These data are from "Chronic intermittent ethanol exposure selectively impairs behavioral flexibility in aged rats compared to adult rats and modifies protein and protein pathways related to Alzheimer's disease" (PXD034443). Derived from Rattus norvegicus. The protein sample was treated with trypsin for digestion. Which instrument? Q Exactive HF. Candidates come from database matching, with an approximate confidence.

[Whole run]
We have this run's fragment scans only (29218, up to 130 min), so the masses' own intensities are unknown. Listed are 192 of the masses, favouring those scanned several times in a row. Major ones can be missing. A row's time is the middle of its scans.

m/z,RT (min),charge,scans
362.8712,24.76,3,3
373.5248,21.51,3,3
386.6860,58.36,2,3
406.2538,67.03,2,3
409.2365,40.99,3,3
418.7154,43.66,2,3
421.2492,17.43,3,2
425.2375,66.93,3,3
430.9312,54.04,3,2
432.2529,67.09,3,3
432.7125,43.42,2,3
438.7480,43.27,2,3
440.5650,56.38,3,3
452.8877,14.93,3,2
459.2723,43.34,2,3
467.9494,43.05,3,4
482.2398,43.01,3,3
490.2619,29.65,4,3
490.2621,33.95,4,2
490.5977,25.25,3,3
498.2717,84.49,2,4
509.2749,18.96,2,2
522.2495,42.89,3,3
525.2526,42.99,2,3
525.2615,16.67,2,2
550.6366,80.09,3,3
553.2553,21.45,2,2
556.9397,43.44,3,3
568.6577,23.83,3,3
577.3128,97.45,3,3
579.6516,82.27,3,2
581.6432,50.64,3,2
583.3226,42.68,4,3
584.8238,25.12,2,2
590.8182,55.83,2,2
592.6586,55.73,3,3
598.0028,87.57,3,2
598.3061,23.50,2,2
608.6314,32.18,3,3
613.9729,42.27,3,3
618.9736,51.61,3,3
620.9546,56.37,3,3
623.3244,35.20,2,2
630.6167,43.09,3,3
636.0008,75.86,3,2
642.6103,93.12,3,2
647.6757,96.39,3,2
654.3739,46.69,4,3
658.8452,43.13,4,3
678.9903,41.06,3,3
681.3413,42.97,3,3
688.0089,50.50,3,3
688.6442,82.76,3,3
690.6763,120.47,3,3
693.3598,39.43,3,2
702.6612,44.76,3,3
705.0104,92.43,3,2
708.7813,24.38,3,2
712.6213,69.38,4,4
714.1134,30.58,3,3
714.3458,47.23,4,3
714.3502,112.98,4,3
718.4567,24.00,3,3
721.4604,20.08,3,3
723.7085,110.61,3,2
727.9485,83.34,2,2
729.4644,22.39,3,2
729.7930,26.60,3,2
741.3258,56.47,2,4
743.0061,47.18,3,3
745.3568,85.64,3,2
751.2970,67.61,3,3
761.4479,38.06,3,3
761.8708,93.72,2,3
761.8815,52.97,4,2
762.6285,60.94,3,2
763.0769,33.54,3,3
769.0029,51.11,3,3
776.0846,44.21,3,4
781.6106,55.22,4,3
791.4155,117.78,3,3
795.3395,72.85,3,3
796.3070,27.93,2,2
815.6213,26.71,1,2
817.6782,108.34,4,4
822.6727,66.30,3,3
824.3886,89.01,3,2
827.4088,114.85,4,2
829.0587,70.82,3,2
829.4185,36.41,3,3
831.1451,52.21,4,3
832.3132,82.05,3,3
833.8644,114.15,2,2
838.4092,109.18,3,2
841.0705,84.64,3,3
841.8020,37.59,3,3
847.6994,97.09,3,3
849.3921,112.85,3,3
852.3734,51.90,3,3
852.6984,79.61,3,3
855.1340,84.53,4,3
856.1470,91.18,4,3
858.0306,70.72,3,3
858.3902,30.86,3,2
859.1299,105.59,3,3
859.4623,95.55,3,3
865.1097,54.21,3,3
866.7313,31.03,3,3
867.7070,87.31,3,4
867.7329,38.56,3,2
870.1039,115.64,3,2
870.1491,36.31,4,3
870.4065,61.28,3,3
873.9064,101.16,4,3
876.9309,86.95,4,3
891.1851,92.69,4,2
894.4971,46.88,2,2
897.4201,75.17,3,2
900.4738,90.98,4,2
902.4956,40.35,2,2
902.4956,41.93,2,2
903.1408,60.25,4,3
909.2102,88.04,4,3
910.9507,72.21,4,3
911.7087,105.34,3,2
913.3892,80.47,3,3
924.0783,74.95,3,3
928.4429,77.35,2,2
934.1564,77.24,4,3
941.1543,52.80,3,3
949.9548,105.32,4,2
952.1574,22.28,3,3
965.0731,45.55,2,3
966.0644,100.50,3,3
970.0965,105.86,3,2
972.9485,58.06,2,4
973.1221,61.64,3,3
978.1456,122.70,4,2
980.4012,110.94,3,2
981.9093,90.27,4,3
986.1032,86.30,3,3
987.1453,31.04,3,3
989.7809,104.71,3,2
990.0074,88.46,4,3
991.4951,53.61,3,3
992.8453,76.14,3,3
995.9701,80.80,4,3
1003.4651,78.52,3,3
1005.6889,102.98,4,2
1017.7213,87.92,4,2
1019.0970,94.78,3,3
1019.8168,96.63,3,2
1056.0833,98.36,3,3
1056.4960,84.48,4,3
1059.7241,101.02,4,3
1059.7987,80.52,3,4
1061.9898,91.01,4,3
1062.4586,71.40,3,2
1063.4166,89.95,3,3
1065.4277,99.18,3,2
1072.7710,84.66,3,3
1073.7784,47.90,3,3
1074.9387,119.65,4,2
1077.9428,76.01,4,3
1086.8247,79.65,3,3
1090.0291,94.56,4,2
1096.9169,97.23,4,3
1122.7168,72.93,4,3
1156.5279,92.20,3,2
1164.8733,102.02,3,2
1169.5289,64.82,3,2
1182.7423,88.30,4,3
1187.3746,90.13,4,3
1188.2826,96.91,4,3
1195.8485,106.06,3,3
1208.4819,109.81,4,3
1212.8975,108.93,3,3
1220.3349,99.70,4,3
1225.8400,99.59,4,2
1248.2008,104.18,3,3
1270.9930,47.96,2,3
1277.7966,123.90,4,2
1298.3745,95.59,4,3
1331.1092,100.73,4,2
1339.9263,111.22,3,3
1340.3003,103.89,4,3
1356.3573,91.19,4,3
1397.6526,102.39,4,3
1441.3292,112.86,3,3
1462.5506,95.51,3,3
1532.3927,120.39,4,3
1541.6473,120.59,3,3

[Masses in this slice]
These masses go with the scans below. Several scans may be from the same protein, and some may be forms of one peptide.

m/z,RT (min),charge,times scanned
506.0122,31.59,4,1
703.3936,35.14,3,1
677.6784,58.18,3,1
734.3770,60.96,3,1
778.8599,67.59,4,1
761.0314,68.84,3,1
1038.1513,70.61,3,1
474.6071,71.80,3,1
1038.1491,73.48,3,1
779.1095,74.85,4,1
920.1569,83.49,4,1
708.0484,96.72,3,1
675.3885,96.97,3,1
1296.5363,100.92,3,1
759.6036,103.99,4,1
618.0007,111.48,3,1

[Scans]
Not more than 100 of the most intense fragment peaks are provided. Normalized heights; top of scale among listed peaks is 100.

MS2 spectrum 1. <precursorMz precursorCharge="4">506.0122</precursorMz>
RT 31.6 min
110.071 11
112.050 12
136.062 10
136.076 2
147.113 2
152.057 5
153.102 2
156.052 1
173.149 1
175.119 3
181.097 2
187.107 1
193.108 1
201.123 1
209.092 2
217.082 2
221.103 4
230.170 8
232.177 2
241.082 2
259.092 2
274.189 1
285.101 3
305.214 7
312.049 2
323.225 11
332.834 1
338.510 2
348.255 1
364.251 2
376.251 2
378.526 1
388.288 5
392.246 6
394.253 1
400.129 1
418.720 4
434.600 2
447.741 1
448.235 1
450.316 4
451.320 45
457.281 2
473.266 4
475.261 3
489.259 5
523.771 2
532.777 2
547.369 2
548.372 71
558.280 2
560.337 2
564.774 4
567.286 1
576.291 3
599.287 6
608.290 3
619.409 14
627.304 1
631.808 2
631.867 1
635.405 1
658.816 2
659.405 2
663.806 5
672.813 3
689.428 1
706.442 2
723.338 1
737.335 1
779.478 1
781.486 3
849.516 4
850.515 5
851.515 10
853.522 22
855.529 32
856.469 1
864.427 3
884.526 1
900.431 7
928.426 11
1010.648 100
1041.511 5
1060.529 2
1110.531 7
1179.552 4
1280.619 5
Fragment ions: 451.320: y1 | 548.372: y2 | 928.426: b5 | 1041.511: b6 | 564.774: b7(2+) | 608.290: b8(2+) | 672.813: b9(2+) | 737.335: b10(2+) | 659.405: y3-18 | 864.427: b5-64 | 1110.531: b7-18 | 599.287: b8-18(2+) | 1280.619: b9-64 | 663.806: b9-18(2+) | 900.431: a5 | 110.071: immonium H | 305.214: whole tag
Possible identities:
1. [TMTpro]-M[Oxidation]HDSHLSSEEPK[TMTpro] - 0.99
Protein: Excitatory amino acid transporter 2 (Slc1a2, P31596)

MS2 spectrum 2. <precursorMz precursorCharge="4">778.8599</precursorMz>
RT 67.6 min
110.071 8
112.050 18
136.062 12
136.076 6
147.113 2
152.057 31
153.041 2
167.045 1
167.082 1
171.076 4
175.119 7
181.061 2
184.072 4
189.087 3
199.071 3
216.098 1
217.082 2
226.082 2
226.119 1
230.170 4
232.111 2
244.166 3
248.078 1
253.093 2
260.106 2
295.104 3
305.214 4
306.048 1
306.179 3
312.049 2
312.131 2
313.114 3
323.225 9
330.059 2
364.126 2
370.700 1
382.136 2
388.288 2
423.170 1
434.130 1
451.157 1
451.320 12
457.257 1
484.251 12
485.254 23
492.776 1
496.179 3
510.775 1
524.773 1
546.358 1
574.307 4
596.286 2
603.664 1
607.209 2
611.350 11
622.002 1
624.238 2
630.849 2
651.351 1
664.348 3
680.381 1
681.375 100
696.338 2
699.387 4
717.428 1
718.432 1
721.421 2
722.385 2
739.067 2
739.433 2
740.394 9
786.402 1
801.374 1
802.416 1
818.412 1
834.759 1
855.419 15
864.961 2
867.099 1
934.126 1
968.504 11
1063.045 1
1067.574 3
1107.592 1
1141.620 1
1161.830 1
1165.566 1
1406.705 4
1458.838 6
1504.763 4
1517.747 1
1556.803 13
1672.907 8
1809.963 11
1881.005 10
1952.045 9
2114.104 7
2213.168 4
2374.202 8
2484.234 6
Fragment ions: 451.320: y1 | 611.350: y2 | 306.179: y2(2+) | 740.394: y3 | 370.700: y3(2+) | 855.419: y4 | 968.504: y5 | 1067.574: y6 | 1504.763: y10 | 722.385: y3-18 | 110.071: immonium H | 136.076: immonium Y | 305.214: whole tag
Possible identities:
1. [TMTpro]-ESNS[Phospho]NQC[Carbamidomethyl]VYAAHNSVVIDEC[Carbamidomethyl]K[TMTpro] - 0.30
2. [TMTpro]-ES[Phospho]NSNQC[Carbamidomethyl]VYAAHNSVVIDEC[Carbamidomethyl]K[TMTpro] - 0.25
3. [TMTpro]-ESNSNQC[Carbamidomethyl]VYAAHNS[Phospho]VVIDEC[Carbamidomethyl]K[TMTpro] - 0.20
4. [TMTpro]-ESNSNQC[Carbamidomethyl]VY[Phospho]AAHNSVVIDEC[Carbamidomethyl]K[TMTpro] - 0.15
Protein: Excitatory amino acid transporter 2 (Slc1a2, P31596)

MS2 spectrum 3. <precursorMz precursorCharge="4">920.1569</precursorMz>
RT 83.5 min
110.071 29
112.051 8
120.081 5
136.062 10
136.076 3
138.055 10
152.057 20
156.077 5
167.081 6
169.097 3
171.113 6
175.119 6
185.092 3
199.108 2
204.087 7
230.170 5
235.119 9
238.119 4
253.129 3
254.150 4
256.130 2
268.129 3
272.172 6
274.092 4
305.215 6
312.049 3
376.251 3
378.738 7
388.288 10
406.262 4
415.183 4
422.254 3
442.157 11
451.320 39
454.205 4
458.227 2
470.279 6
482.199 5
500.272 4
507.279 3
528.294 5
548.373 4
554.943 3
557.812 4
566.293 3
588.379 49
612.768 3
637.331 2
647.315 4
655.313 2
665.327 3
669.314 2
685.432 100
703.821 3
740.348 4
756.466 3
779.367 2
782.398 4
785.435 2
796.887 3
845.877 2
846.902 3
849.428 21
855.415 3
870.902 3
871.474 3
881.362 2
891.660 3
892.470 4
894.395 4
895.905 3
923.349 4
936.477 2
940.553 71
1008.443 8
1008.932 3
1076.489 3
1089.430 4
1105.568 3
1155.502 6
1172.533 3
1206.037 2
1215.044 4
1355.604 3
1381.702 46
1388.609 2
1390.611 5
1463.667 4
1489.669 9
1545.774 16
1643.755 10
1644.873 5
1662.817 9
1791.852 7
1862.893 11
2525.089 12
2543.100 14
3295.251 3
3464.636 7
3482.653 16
Fragment ions: none made
Possible identities: unknown

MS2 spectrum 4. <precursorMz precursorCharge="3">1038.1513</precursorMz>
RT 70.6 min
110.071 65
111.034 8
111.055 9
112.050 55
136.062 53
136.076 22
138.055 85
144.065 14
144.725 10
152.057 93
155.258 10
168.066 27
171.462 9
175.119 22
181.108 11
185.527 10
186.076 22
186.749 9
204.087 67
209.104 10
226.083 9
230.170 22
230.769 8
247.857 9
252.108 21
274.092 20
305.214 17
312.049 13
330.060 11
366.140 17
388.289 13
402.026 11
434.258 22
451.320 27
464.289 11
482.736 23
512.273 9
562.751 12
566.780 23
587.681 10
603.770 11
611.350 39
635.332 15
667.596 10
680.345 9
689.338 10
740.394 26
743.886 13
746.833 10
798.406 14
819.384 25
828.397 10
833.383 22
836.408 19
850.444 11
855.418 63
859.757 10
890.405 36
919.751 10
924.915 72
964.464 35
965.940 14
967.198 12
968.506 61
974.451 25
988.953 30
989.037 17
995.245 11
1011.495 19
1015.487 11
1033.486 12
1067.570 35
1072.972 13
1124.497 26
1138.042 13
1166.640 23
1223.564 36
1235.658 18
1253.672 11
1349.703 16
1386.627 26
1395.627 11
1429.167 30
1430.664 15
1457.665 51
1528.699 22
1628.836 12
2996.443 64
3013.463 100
Fragment ions: 451.320: y1 | 611.350: y2 | 740.394: y3 | 855.418: y4 | 968.506: y5 | 1067.570: y6 | 1166.640: y7 | 828.397: y11(2+) | 434.258: b1 | 635.332: b3 | 836.408: b5 | 964.464: b6 | 1124.497: b7 | 1223.564: b8 | 1386.627: b9 | 1457.665: b10 | 1528.699: b11 | 833.383: b12(2+) | 890.405: b13(2+) | 1072.972: b16(2+) | 1235.658: y8-98 | 1349.703: y9-98 | 1430.664: y9-17 | 743.886: y10-98(2+) | 1628.836: y12-98 | 819.384: b5-17 | 924.915: b14-98(2+) | 974.451: b15-98(2+) | 1138.042: b18-98(2+) | 181.108: int. AH-28 | 209.104: int. AH | 252.108: int. HN | 366.140: int. S[Phospho]VV | 110.071: immonium H | 136.076: immonium Y | 305.214: whole tag
Possible identities:
1. [TMTpro]-ESNSNQC[Carbamidomethyl]VYAAHNS[Phospho]VVIDEC[Carbamidomethyl]K[TMTpro] - 0.99
Protein: Excitatory amino acid transporter 2 (Slc1a2, P31596)

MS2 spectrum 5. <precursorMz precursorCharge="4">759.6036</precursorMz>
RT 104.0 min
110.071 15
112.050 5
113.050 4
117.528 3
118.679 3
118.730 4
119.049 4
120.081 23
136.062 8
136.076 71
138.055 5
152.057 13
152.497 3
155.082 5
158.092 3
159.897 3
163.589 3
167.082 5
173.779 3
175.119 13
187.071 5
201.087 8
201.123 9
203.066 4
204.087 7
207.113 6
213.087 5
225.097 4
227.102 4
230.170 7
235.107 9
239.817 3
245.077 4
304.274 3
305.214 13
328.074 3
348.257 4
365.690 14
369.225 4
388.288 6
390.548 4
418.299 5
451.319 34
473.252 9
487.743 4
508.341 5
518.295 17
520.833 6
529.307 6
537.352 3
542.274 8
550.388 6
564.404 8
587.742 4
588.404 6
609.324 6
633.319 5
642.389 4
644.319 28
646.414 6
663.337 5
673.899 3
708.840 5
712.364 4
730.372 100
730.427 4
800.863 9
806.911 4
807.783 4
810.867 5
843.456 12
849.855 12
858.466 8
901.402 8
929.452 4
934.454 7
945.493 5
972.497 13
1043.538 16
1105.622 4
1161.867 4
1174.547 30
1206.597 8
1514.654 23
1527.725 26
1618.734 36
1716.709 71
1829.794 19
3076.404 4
Fragment ions: 175.119: y1 | 518.295: y4 | 633.319: y5 | 730.372: y6 | 365.690: y6(2+) | 843.456: y7 | 972.497: y8 | 1043.538: y9 | 1206.597: y10 | 529.307: b2 | 642.389: b3 | 858.466: b5 | 945.493: b6 | 473.252: b6(2+) | 1514.654: b10 | 1716.709: b12 | 1829.794: b13 | 158.092: y1-17 | 712.364: y6-18 | 1174.547: b8-98 | 644.319: b9-98(2+) | 708.840: b10-98(2+) | 1618.734: b12-98 | 849.855: b12-18(2+) | 201.087: int. AE | 201.123: int. LS | 203.066: int. SD | 207.113: int. YA-28 | 213.087: int. PD | 235.107: int. YA | 245.077: int. DE | 110.071: immonium H | 136.076: immonium Y | 305.214: whole tag
Possible identities:
1. [TMTpro]-SHLSESC[Carbamidomethyl]S[Phospho]IESDIYAEIPDETLR - 0.98
Protein: Protein-tyrosine kinase 2-beta (Ptk2b, P70600)

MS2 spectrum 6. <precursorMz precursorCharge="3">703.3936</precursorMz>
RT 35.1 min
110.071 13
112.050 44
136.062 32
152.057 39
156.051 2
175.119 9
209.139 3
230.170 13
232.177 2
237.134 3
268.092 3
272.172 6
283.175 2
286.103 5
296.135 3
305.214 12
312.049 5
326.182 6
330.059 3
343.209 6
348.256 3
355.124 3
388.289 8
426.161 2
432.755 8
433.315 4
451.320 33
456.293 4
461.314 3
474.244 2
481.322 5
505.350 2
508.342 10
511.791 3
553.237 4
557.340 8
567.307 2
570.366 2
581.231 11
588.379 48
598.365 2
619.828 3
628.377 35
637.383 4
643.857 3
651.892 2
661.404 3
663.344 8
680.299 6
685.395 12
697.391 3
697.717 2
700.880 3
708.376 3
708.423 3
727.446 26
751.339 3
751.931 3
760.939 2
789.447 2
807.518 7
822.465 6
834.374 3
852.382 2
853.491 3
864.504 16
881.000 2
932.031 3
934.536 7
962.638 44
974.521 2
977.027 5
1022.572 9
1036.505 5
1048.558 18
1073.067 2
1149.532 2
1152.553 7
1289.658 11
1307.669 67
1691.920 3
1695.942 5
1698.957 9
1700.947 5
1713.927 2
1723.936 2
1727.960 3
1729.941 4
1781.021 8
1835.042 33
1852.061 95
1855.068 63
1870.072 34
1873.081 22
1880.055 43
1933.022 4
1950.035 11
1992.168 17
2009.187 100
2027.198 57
Fragment ions: 451.320: y1 | 508.342: y2 | 637.383: y3 | 708.423: y4 | 822.465: y5 | 1048.558: y7 | 461.314: b1 | 643.857: b5(2+) | 700.880: b6(2+) | 962.638: b3-98 | 651.892: b6-98(2+) | 751.931: b8-98(2+) | 433.315: a1 | 697.391: prec-18(3+) | 697.717: prec-17(3+) | 305.214: whole tag
Possible identities:
1. [TMTpro]-RK[TMTpro]S[Phospho]PENAEGK[TMTpro] - 0.90
Protein: High mobility group nucleosome-binding domain-containing protein 3 (Hmgn3, A0ABK0LI31)

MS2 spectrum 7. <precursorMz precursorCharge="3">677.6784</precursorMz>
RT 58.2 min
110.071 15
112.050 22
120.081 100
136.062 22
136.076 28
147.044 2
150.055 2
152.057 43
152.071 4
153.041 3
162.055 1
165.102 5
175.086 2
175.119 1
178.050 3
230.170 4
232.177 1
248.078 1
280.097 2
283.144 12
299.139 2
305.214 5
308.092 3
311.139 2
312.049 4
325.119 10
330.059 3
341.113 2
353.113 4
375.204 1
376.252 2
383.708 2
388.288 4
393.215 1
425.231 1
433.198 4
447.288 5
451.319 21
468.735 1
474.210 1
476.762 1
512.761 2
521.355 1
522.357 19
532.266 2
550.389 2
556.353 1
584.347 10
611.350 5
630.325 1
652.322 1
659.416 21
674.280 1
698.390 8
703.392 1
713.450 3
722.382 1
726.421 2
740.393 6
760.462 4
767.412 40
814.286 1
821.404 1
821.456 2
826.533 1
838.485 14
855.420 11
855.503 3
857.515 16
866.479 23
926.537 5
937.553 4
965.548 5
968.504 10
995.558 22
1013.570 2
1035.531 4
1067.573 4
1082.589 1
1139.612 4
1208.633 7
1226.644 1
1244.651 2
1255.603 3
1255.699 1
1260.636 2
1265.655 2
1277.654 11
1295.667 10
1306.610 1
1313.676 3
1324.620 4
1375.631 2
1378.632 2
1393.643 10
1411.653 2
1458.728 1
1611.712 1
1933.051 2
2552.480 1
Relative to scan 4, the neutral mass is about 1081.42 Da lighter. Shared peaks include that scan's y1, y2, y3, y4, y5 and y6. Moved by the same mass, divided by the ion's charge: that scan's b10 to 376.252 (b1 here), b11 to 447.288 (b2 here), b16(2+) to 532.266 (b7(2+) here).
Fragment ions: 451.319: y1 | 611.350: y2 | 740.393: y3 | 855.420: y4 | 968.504: y5 | 1067.573: y6 | 376.252: b1 | 447.288: b2 | 584.347: b3 | 698.390: b4 | 433.198: b5(2+) | 532.266: b7(2+) | 722.382: y3-18 | 767.412: b5-98 | 866.479: b6-98 | 965.548: b7-98 | 556.353: a3 | 110.071: immonium H | 305.214: whole tag
Possible identities:
1. [TMTpro]-AAHNS[Phospho]VVIDEC[Carbamidomethyl]K[TMTpro] - 0.99
Protein: Excitatory amino acid transporter 2 (Slc1a2, P31596)

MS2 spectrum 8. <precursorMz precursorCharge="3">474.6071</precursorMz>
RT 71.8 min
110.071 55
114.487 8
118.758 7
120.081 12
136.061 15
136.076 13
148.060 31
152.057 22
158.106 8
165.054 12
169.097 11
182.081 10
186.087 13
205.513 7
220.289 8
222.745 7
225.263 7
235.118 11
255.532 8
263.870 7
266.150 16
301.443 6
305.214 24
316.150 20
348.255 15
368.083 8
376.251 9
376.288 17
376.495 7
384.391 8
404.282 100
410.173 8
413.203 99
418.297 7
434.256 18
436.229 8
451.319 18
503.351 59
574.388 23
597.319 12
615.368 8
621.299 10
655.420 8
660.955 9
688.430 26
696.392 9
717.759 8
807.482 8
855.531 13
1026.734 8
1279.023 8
Fragment ions: 148.060: y1 | 316.150: y3 | 413.203: y4 | 621.299: y6 | 404.282: b1 | 503.351: b2 | 574.388: b3 | 688.430: b4 | 855.531: b6-17 | 376.288: a1 | 169.097: int. PA | 186.087: int. AN | 235.118: int. HP | 266.150: int. PPA | 436.229: int. NLAH | 110.071: immonium H | 305.214: whole tag
Possible identities:
1. [TMTpro]-VVANLAHPPAE - 0.99
Protein: Protein-tyrosine kinase 2-beta (Ptk2b, P70600)

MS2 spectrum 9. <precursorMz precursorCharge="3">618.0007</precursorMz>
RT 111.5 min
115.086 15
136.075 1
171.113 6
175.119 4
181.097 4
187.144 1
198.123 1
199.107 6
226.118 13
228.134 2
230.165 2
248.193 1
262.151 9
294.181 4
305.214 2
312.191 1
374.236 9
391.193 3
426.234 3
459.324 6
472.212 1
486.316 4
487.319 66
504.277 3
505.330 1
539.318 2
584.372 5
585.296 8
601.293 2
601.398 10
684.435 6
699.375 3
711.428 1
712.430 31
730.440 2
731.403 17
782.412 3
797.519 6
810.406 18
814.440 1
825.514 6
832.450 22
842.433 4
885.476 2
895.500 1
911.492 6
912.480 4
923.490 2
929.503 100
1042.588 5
Fragment ions: 175.119: y1 | 262.151: y2 | 391.193: y3 | 504.277: y4 | 731.403: y6 | 832.450: y7 | 929.503: y8 | 1042.588: y9 | 472.212: b1 | 585.296: b2 | 810.406: b4 | 923.490: b5 | 601.293: y5-17 | 814.440: y7-18 | 911.492: y8-18 | 912.480: y8-17 | 487.319: b2-98 | 584.372: b3-98 | 712.430: b4-98 | 825.514: b5-98 | 782.412: a4 | 895.500: a5 | 171.113: int. PT-28 | 181.097: int. PT-18 | 198.123: int. PQ-28 | 199.107: int. PT | 226.118: int. PQ | 228.134: int. LN | 294.181: int. IPT-18 | 312.191: int. IPT | 426.234: int. PTLN | 539.318: int. PTLNL | 305.214: whole tag
Possible identities:
1. [TMTpro]-S[Phospho]LPQIPTLNLESR - 0.99
Protein: Protein-tyrosine kinase 2-beta (Ptk2b, P70600)

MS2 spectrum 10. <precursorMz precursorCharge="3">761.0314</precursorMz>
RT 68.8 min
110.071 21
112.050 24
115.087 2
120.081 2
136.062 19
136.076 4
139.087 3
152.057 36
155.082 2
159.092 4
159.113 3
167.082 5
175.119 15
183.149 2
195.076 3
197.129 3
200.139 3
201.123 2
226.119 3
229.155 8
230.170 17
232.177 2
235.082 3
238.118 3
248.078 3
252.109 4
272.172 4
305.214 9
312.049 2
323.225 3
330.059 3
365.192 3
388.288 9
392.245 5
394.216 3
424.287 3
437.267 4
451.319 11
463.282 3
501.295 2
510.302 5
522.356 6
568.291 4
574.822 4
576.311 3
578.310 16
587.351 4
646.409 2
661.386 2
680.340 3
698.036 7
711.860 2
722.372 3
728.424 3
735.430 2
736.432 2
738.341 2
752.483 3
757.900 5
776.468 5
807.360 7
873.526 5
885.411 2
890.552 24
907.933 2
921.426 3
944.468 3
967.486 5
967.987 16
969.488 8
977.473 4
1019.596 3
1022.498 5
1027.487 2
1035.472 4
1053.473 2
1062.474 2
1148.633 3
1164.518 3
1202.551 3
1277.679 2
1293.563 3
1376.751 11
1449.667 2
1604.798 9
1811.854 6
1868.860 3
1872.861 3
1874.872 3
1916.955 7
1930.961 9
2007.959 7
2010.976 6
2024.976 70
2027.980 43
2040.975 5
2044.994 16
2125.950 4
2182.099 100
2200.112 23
Fragment ions: 175.119: y1 | 890.552: y4 | 1019.596: y5 | 510.302: y5(2+) | 1148.633: y6 | 574.822: y6(2+) | 1277.679: y7 | 1376.751: y8 | 392.245: b1 | 463.282: b2 | 578.310: b3 | 738.341: b4 | 776.468: y3-17 | 873.526: y4-17 | 437.267: y4-17(2+) | 501.295: y5-18(2+) | 807.360: b5-98 | 1035.472: b7-98 | 1164.518: b8-98 | 1293.563: b9-98 | 159.092: immonium W | 305.214: whole tag
Possible identities:
1. [TMTpro]-SADC[Carbamidomethyl]S[Phospho]VEEEPWK[TMTpro]R - 0.99
Protein: Excitatory amino acid transporter 2 (Slc1a2, P31596)

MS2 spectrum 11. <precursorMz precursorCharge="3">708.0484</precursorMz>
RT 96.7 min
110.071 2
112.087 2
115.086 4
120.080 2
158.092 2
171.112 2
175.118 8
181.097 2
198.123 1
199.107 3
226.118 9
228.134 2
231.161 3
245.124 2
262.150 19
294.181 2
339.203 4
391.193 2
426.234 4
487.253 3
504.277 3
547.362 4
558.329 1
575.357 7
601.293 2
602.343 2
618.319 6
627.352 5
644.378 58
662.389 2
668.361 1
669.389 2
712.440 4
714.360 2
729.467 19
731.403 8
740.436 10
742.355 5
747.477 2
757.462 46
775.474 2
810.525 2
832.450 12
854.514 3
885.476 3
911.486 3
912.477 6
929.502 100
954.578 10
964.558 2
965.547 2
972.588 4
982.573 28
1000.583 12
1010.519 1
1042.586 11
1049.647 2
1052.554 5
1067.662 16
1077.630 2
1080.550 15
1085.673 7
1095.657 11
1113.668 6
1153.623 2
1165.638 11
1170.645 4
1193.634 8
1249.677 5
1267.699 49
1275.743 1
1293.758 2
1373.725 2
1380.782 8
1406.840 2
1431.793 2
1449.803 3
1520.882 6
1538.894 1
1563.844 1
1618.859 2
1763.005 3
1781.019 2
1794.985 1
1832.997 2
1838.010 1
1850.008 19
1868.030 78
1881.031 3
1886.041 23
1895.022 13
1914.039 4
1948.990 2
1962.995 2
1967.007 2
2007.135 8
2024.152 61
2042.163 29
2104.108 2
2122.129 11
Relative to scan 9, this peptide measures about 270.14 Da heavier. Recurring here: that scan's y1, y2, y3, y4, y6, y7, y8 and y9. Shifted by that mass: scan 9's b1 to 742.355 (b3 here), b4 to 1080.550 (b6 here), b5 to 1193.634 (b7 here).
Fragment ions: 175.118: y1 | 262.150: y2 | 391.193: y3 | 504.277: y4 | 618.319: y5 | 731.403: y6 | 832.450: y7 | 929.502: y8 | 1042.586: y9 | 1170.645: y10 | 1267.699: y11 | 1380.782: y12 | 231.161: b1(2+) | 575.357: b2 | 742.355: b3 | 1080.550: b6 | 1193.634: b7 | 1618.859: b11 | 158.092: y1-17 | 245.124: y2-17 | 487.253: y4-17 | 601.293: y5-17 | 911.486: y8-18 | 912.477: y8-17 | 1153.623: y10-17 | 1249.677: y11-18 | 1449.803: y13-98 | 1563.844: y14-98 | 558.329: b2-17 | 644.378: b3-98 | 757.462: b4-98 | 854.514: b5-98 | 982.573: b6-98 | 1095.657: b7-98 | 1293.758: b9-98 | 1373.725: b9-18 | 1406.840: b10-98 | 1520.882: b11-98 | 1763.005: b13-98 | 547.362: a2 | 714.360: a3 | 1052.554: a6 | 1165.638: a7 | 2122.129: prec | 171.112: int. PT-28 | 181.097: int. PT-18 | 198.123: int. PQ-28 | 199.107: int. PT | 226.118: int. PQ | 228.134: int. LN | 339.203: int. LPQ | 426.234: int. PTLN | 668.361: int. PTLNLE | 112.087: immonium R-17
Possible identities:
1. [TMTpro]-RNS[Phospho]LPQIPTLNLESR - 0.99
Protein: Protein-tyrosine kinase 2-beta (Ptk2b, P70600)

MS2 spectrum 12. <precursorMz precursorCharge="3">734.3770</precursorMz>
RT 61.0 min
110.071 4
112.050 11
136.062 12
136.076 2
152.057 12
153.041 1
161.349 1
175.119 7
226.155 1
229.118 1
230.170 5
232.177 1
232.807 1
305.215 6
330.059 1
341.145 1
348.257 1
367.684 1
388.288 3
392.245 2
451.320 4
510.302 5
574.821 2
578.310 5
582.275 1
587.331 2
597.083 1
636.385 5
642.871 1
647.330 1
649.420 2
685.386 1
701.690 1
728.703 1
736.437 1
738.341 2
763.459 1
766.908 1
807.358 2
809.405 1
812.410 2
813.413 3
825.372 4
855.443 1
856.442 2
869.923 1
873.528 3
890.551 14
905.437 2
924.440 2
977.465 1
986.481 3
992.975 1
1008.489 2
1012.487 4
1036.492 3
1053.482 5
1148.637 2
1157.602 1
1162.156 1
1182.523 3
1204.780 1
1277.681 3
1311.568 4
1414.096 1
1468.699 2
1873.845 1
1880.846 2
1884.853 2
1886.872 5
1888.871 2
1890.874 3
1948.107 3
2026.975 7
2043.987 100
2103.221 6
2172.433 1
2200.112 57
Against scan 10, the neutral mass is about 79.96 Da lighter. The peaks in common include that scan's b3, b4, y1, y4, y5(2+), y6, y6(2+) and y7.
Fragment ions: 175.119: y1 | 890.551: y4 | 510.302: y5(2+) | 1148.637: y6 | 574.821: y6(2+) | 1277.681: y7 | 812.410: y10(2+) | 869.923: y11(2+) | 905.437: y12(2+) | 392.245: b1 | 578.310: b3 | 738.341: b4 | 825.372: b5 | 924.440: b6 | 1053.482: b7 | 1182.523: b8 | 1311.568: b9 | 873.528: y4-17 | 807.358: b5-18 | 728.703: prec-17(3+) | 305.215: whole tag
Possible identities:
1. [TMTpro]-SADC[Carbamidomethyl]SVEEEPWK[TMTpro]R - 0.99
Protein: Excitatory amino acid transporter 2 (Slc1a2, P31596)

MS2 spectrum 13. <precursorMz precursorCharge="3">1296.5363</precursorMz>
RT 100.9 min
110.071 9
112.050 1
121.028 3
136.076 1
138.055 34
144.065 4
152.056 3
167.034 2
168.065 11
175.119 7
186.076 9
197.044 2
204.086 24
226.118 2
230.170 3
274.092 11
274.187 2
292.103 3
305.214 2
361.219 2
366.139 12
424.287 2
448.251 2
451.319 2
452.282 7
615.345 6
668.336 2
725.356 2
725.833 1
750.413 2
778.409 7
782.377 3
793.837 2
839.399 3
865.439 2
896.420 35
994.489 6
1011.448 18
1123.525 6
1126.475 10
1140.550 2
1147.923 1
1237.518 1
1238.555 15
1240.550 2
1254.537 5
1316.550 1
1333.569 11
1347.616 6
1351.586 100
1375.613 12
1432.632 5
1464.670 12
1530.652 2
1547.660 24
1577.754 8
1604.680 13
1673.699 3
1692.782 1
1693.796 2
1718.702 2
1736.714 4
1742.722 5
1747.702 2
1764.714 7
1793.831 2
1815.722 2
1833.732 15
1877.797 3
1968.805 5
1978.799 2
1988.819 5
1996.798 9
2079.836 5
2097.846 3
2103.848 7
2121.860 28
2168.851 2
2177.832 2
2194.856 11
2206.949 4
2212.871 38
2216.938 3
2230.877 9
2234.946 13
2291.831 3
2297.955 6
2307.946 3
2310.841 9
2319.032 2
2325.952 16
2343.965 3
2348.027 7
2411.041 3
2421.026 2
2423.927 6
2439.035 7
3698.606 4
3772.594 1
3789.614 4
Fragment ions: 175.119: y1 | 274.187: y2 | 361.219: y3 | 448.251: y4 | 668.336: y6 | 725.356: y7 | 782.377: y8 | 839.399: y9 | 896.420: y10 | 1011.448: y11 | 1126.475: y12 | 1254.537: y13 | 1351.586: y14 | 1464.670: y15 | 1577.754: y16 | 1692.782: y17 | 1793.831: y18 | 452.282: b1 | 615.345: b2 | 778.409: b3 | 865.439: b4 | 994.489: b5 | 1123.525: b6 | 1238.555: b7 | 1375.613: b8 | 1432.632: b9 | 1547.660: b10 | 1604.680: b11 | 1764.714: b12 | 2310.841: b16 | 2423.927: b17 | 1237.518: y13-17 | 1333.569: y14-18 | 793.837: b11-18(2+) | 1833.732: b13-98 | 1996.798: b14-98 | 2097.846: b15-98 | 2212.871: b16-98 | 2325.952: b17-98 | 2439.035: b18-98 | 424.287: a1 | 750.413: a3 | 1347.616: a8 | 1736.714: a12 | 226.118: int. PQ | 110.071: immonium H | 136.076: immonium Y | 305.214: whole tag | 1693.796: y17 isotope
Possible identities:
1. [TMTpro]-FYYSEEDHGDGC[Carbamidomethyl]S[Phospho]YTDLLPQDDGGGGGYSSVR - 0.98
Protein: Potassium voltage-gated channel subfamily A member 4 (Kcna4, P15385)

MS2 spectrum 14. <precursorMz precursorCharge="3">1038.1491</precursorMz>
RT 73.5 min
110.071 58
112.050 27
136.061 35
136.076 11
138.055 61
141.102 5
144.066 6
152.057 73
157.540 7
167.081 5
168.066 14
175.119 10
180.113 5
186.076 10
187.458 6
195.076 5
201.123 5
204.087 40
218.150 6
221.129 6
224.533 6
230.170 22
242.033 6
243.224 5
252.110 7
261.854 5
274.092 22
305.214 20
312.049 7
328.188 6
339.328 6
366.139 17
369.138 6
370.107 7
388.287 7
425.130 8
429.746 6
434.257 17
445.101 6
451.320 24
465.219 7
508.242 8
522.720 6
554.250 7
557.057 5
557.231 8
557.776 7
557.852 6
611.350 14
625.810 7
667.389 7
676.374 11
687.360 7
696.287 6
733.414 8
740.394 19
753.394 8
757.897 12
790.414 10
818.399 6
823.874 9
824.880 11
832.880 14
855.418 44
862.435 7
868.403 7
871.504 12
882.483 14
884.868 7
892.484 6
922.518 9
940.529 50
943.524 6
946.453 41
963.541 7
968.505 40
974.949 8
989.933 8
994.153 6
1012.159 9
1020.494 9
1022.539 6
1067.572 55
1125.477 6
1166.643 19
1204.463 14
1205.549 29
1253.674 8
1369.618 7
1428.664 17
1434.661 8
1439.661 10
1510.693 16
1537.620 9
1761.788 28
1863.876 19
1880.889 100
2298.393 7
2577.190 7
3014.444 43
The same precursor as scan 4, but 3 min later. A modification may sit on another residue here, which would move the fragments between the two sites. Shared peaks include scan 4's b1, y1, y2, y3, y4, y5, y6 and y7.
Fragment ions: 451.320: y1 | 611.350: y2 | 740.394: y3 | 855.418: y4 | 968.505: y5 | 1067.572: y6 | 1166.643: y7 | 1253.674: y8 | 434.257: b1 | 1204.463: b7 | 1537.620: b10 | 818.399: b5-98 | 946.453: b6-98 | 1205.549: b8-98 | 1439.661: b10-98 | 1510.693: b11-98 | 1761.788: b13-98 | 328.188: int. VID | 110.071: immonium H | 136.076: immonium Y | 305.214: whole tag
Possible identities:
1. [TMTpro]-ES[Phospho]NSNQC[Carbamidomethyl]VYAAHNSVVIDEC[Carbamidomethyl]K[TMTpro] - 0.60
2. [TMTpro]-ESNS[Phospho]NQC[Carbamidomethyl]VYAAHNSVVIDEC[Carbamidomethyl]K[TMTpro] - 0.40
Protein: Excitatory amino acid transporter 2 (Slc1a2, P31596)

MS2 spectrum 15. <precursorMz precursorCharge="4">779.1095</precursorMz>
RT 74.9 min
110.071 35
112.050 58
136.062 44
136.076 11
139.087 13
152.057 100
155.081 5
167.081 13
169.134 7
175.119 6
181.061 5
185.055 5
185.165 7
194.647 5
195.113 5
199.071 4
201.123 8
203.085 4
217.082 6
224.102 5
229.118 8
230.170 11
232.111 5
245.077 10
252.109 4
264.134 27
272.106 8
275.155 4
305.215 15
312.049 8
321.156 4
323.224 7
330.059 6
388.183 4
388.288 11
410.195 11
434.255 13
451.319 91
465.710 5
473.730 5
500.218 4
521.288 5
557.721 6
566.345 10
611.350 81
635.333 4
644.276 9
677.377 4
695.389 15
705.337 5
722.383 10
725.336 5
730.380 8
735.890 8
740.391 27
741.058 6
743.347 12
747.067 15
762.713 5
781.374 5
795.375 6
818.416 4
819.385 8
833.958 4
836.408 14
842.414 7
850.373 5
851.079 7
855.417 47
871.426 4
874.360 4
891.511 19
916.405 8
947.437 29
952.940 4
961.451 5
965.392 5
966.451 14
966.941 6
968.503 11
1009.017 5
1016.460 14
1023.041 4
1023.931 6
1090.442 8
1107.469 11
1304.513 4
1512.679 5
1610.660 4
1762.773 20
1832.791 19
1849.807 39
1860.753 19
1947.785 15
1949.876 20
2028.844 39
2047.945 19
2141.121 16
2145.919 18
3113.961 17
Compared with scan 4, this peptide measures about 0.98 Da heavier. Recurring here: that scan's b1, b3, b5, y1, y2, y3, y4 and y5.
Fragment ions: 451.319: y1 | 611.350: y2 | 740.391: y3 | 855.417: y4 | 968.503: y5 | 434.255: b1 | 521.288: b2 | 635.333: b3 | 836.408: b5 | 1860.753: b13 | 1947.785: b14 | 1023.931: b15(2+) | 2145.919: b16 | 722.383: y3-18 | 705.337: b4-17 | 819.385: b5-17 | 947.437: b6-17 | 1107.469: b7-17 | 965.392: b14-18(2+) | 2028.844: b15-18 | 110.071: immonium H | 136.076: immonium Y | 305.215: whole tag
Possible identities:
1. [TMTpro]-ESNSNQC[Carbamidomethyl]VY[Phospho]AAHN[Deamidated]SVVIDEC[Carbamidomethyl]K[TMTpro] - 0.55
2. [TMTpro]-ESNSNQ[Deamidated]C[Carbamidomethyl]VY[Phospho]AAHNSVVIDEC[Carbamidomethyl]K[TMTpro] - 0.20
3. [TMTpro]-ESNSN[Deamidated]QC[Carbamidomethyl]VY[Phospho]AAHNSVVIDEC[Carbamidomethyl]K[TMTpro] - 0.10
Protein: Excitatory amino acid transporter 2 (Slc1a2, P31596)

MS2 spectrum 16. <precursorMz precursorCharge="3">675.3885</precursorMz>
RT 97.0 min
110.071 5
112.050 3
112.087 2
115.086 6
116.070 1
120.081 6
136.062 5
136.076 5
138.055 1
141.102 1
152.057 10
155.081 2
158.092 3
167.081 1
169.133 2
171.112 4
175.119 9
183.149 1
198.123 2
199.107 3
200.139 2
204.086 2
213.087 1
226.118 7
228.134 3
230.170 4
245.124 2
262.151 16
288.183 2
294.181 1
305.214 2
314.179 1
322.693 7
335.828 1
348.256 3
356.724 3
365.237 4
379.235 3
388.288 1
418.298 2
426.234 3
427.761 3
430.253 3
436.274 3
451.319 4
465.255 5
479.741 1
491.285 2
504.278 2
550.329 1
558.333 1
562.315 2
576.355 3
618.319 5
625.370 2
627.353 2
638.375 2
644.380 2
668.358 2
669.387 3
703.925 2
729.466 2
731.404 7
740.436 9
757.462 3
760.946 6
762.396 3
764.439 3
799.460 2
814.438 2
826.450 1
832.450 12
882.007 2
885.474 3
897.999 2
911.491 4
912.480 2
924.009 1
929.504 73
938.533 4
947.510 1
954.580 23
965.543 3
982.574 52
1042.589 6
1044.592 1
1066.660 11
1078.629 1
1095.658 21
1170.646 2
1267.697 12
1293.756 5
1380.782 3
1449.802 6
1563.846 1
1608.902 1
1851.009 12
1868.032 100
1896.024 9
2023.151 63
Relative to scan 11, the neutral mass is about 97.98 Da lighter. Recurring here: scan 11's y5, y6, y7, y8, y9, y10, y11 and y12. Shifted by that mass: that scan's b3 to 644.380, b6 to 982.574, b7 to 1095.658.
Fragment ions: 175.119: y1 | 262.151: y2 | 504.278: y4 | 618.319: y5 | 731.404: y6 | 832.450: y7 | 929.504: y8 | 465.255: y8(2+) | 1042.589: y9 | 1170.646: y10 | 1267.697: y11 | 1380.782: y12 | 1449.802: y13 | 1563.846: y14 | 288.183: b2(2+) | 644.380: b3 | 322.693: b3(2+) | 757.462: b4 | 379.235: b4(2+) | 427.761: b5(2+) | 982.574: b6 | 1095.658: b7 | 1293.756: b9 | 703.925: b10(2+) | 760.946: b11(2+) | 882.007: b13(2+) | 158.092: y1-17 | 245.124: y2-17 | 814.438: y7-18 | 911.491: y8-18 | 912.480: y8-17 | 558.333: b2-17 | 627.353: b3-17 | 314.179: b3-17(2+) | 740.436: b4-17 | 965.543: b6-17 | 1078.629: b7-17 | 638.375: b9-18(2+) | 729.466: a4 | 954.580: a6 | 669.387: prec-18(3+) | 171.112: int. PT-28 | 198.123: int. PQ-28 | 199.107: int. PT | 200.139: int. LN-28 | 226.118: int. PQ | 228.134: int. LN | 426.234: int. PTLN | 668.358: int. PTLNLE | 112.087: immonium R-17 | 305.214: whole tag
Possible identities:
1. [TMTpro]-RNS[Dehydrated]LPQIPTLNLESR - 0.90
Protein: Protein-tyrosine kinase 2-beta (Ptk2b, P70600)

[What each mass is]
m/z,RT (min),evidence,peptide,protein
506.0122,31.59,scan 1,[TMTpro]-M[Oxidation]HDSHLSSEEPK[TMTpro],Slc1a2
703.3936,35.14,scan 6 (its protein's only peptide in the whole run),[TMTpro]-RK[TMTpro]S[Phospho]PENAEGK[TMTpro],Hmgn3 (rests on one peptide)
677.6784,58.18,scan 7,[TMTpro]-AAHNS[Phospho]VVIDEC[Carbamidomethyl]K[TMTpro],Slc1a2
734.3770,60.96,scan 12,[TMTpro]-SADC[Carbamidomethyl]SVEEEPWK[TMTpro]R,Slc1a2
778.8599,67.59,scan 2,[TMTpro]-ESNS[Phospho]NQC[Carbamidomethyl]VYAAHNSVVIDEC[Carbamidomethyl]K[TMTpro] (site uncertain),Slc1a2
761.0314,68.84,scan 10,[TMTpro]-SADC[Carbamidomethyl]S[Phospho]VEEEPWK[TMTpro]R,Slc1a2
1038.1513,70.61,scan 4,[TMTpro]-ESNSNQC[Carbamidomethyl]VYAAHNS[Phospho]VVIDEC[Carbamidomethyl]K[TMTpro],Slc1a2
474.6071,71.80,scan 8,[TMTpro]-VVANLAHPPAE,Ptk2b
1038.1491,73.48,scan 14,[TMTpro]-ES[Phospho]NSNQC[Carbamidomethyl]VYAAHNSVVIDEC[Carbamidomethyl]K[TMTpro] (site uncertain),Slc1a2
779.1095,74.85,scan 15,[TMTpro]-ESNSNQC[Carbamidomethyl]VY[Phospho]AAHN[Deamidated]SVVIDEC[Carbamidomethyl]K[TMTpro] (uncertain),Slc1a2
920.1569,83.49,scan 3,not assigned,-
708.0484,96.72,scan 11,[TMTpro]-RNS[Phospho]LPQIPTLNLESR,Ptk2b
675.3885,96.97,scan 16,[TMTpro]-RNS[Dehydrated]LPQIPTLNLESR,Ptk2b
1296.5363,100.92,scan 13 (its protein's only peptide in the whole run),[TMTpro]-FYYSEEDHGDGC[Carbamidomethyl]S[Phospho]YTDLLPQDDGGGGGYSSVR,Kcna4 (rests on one peptide)
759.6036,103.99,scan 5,[TMTpro]-SHLSESC[Carbamidomethyl]S[Phospho]IESDIYAEIPDETLR,Ptk2b
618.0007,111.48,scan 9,[TMTpro]-S[Phospho]LPQIPTLNLESR,Ptk2b

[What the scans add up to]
- Scans 1, 2, 4, 7, 10, 12, 14 and 15: 4 peptides of Excitatory amino acid transporter 2 (Slc1a2, P31596). These scans cover residues 18-29, 530-550 and 559-571 of its 573 residues.
- Scans 5, 8, 9, 11 and 16: 4 peptides of Protein-tyrosine kinase 2-beta (Ptk2b, P70600). These scans cover residues 373-387, 389-411 and 999-1009 of its 1009 residues.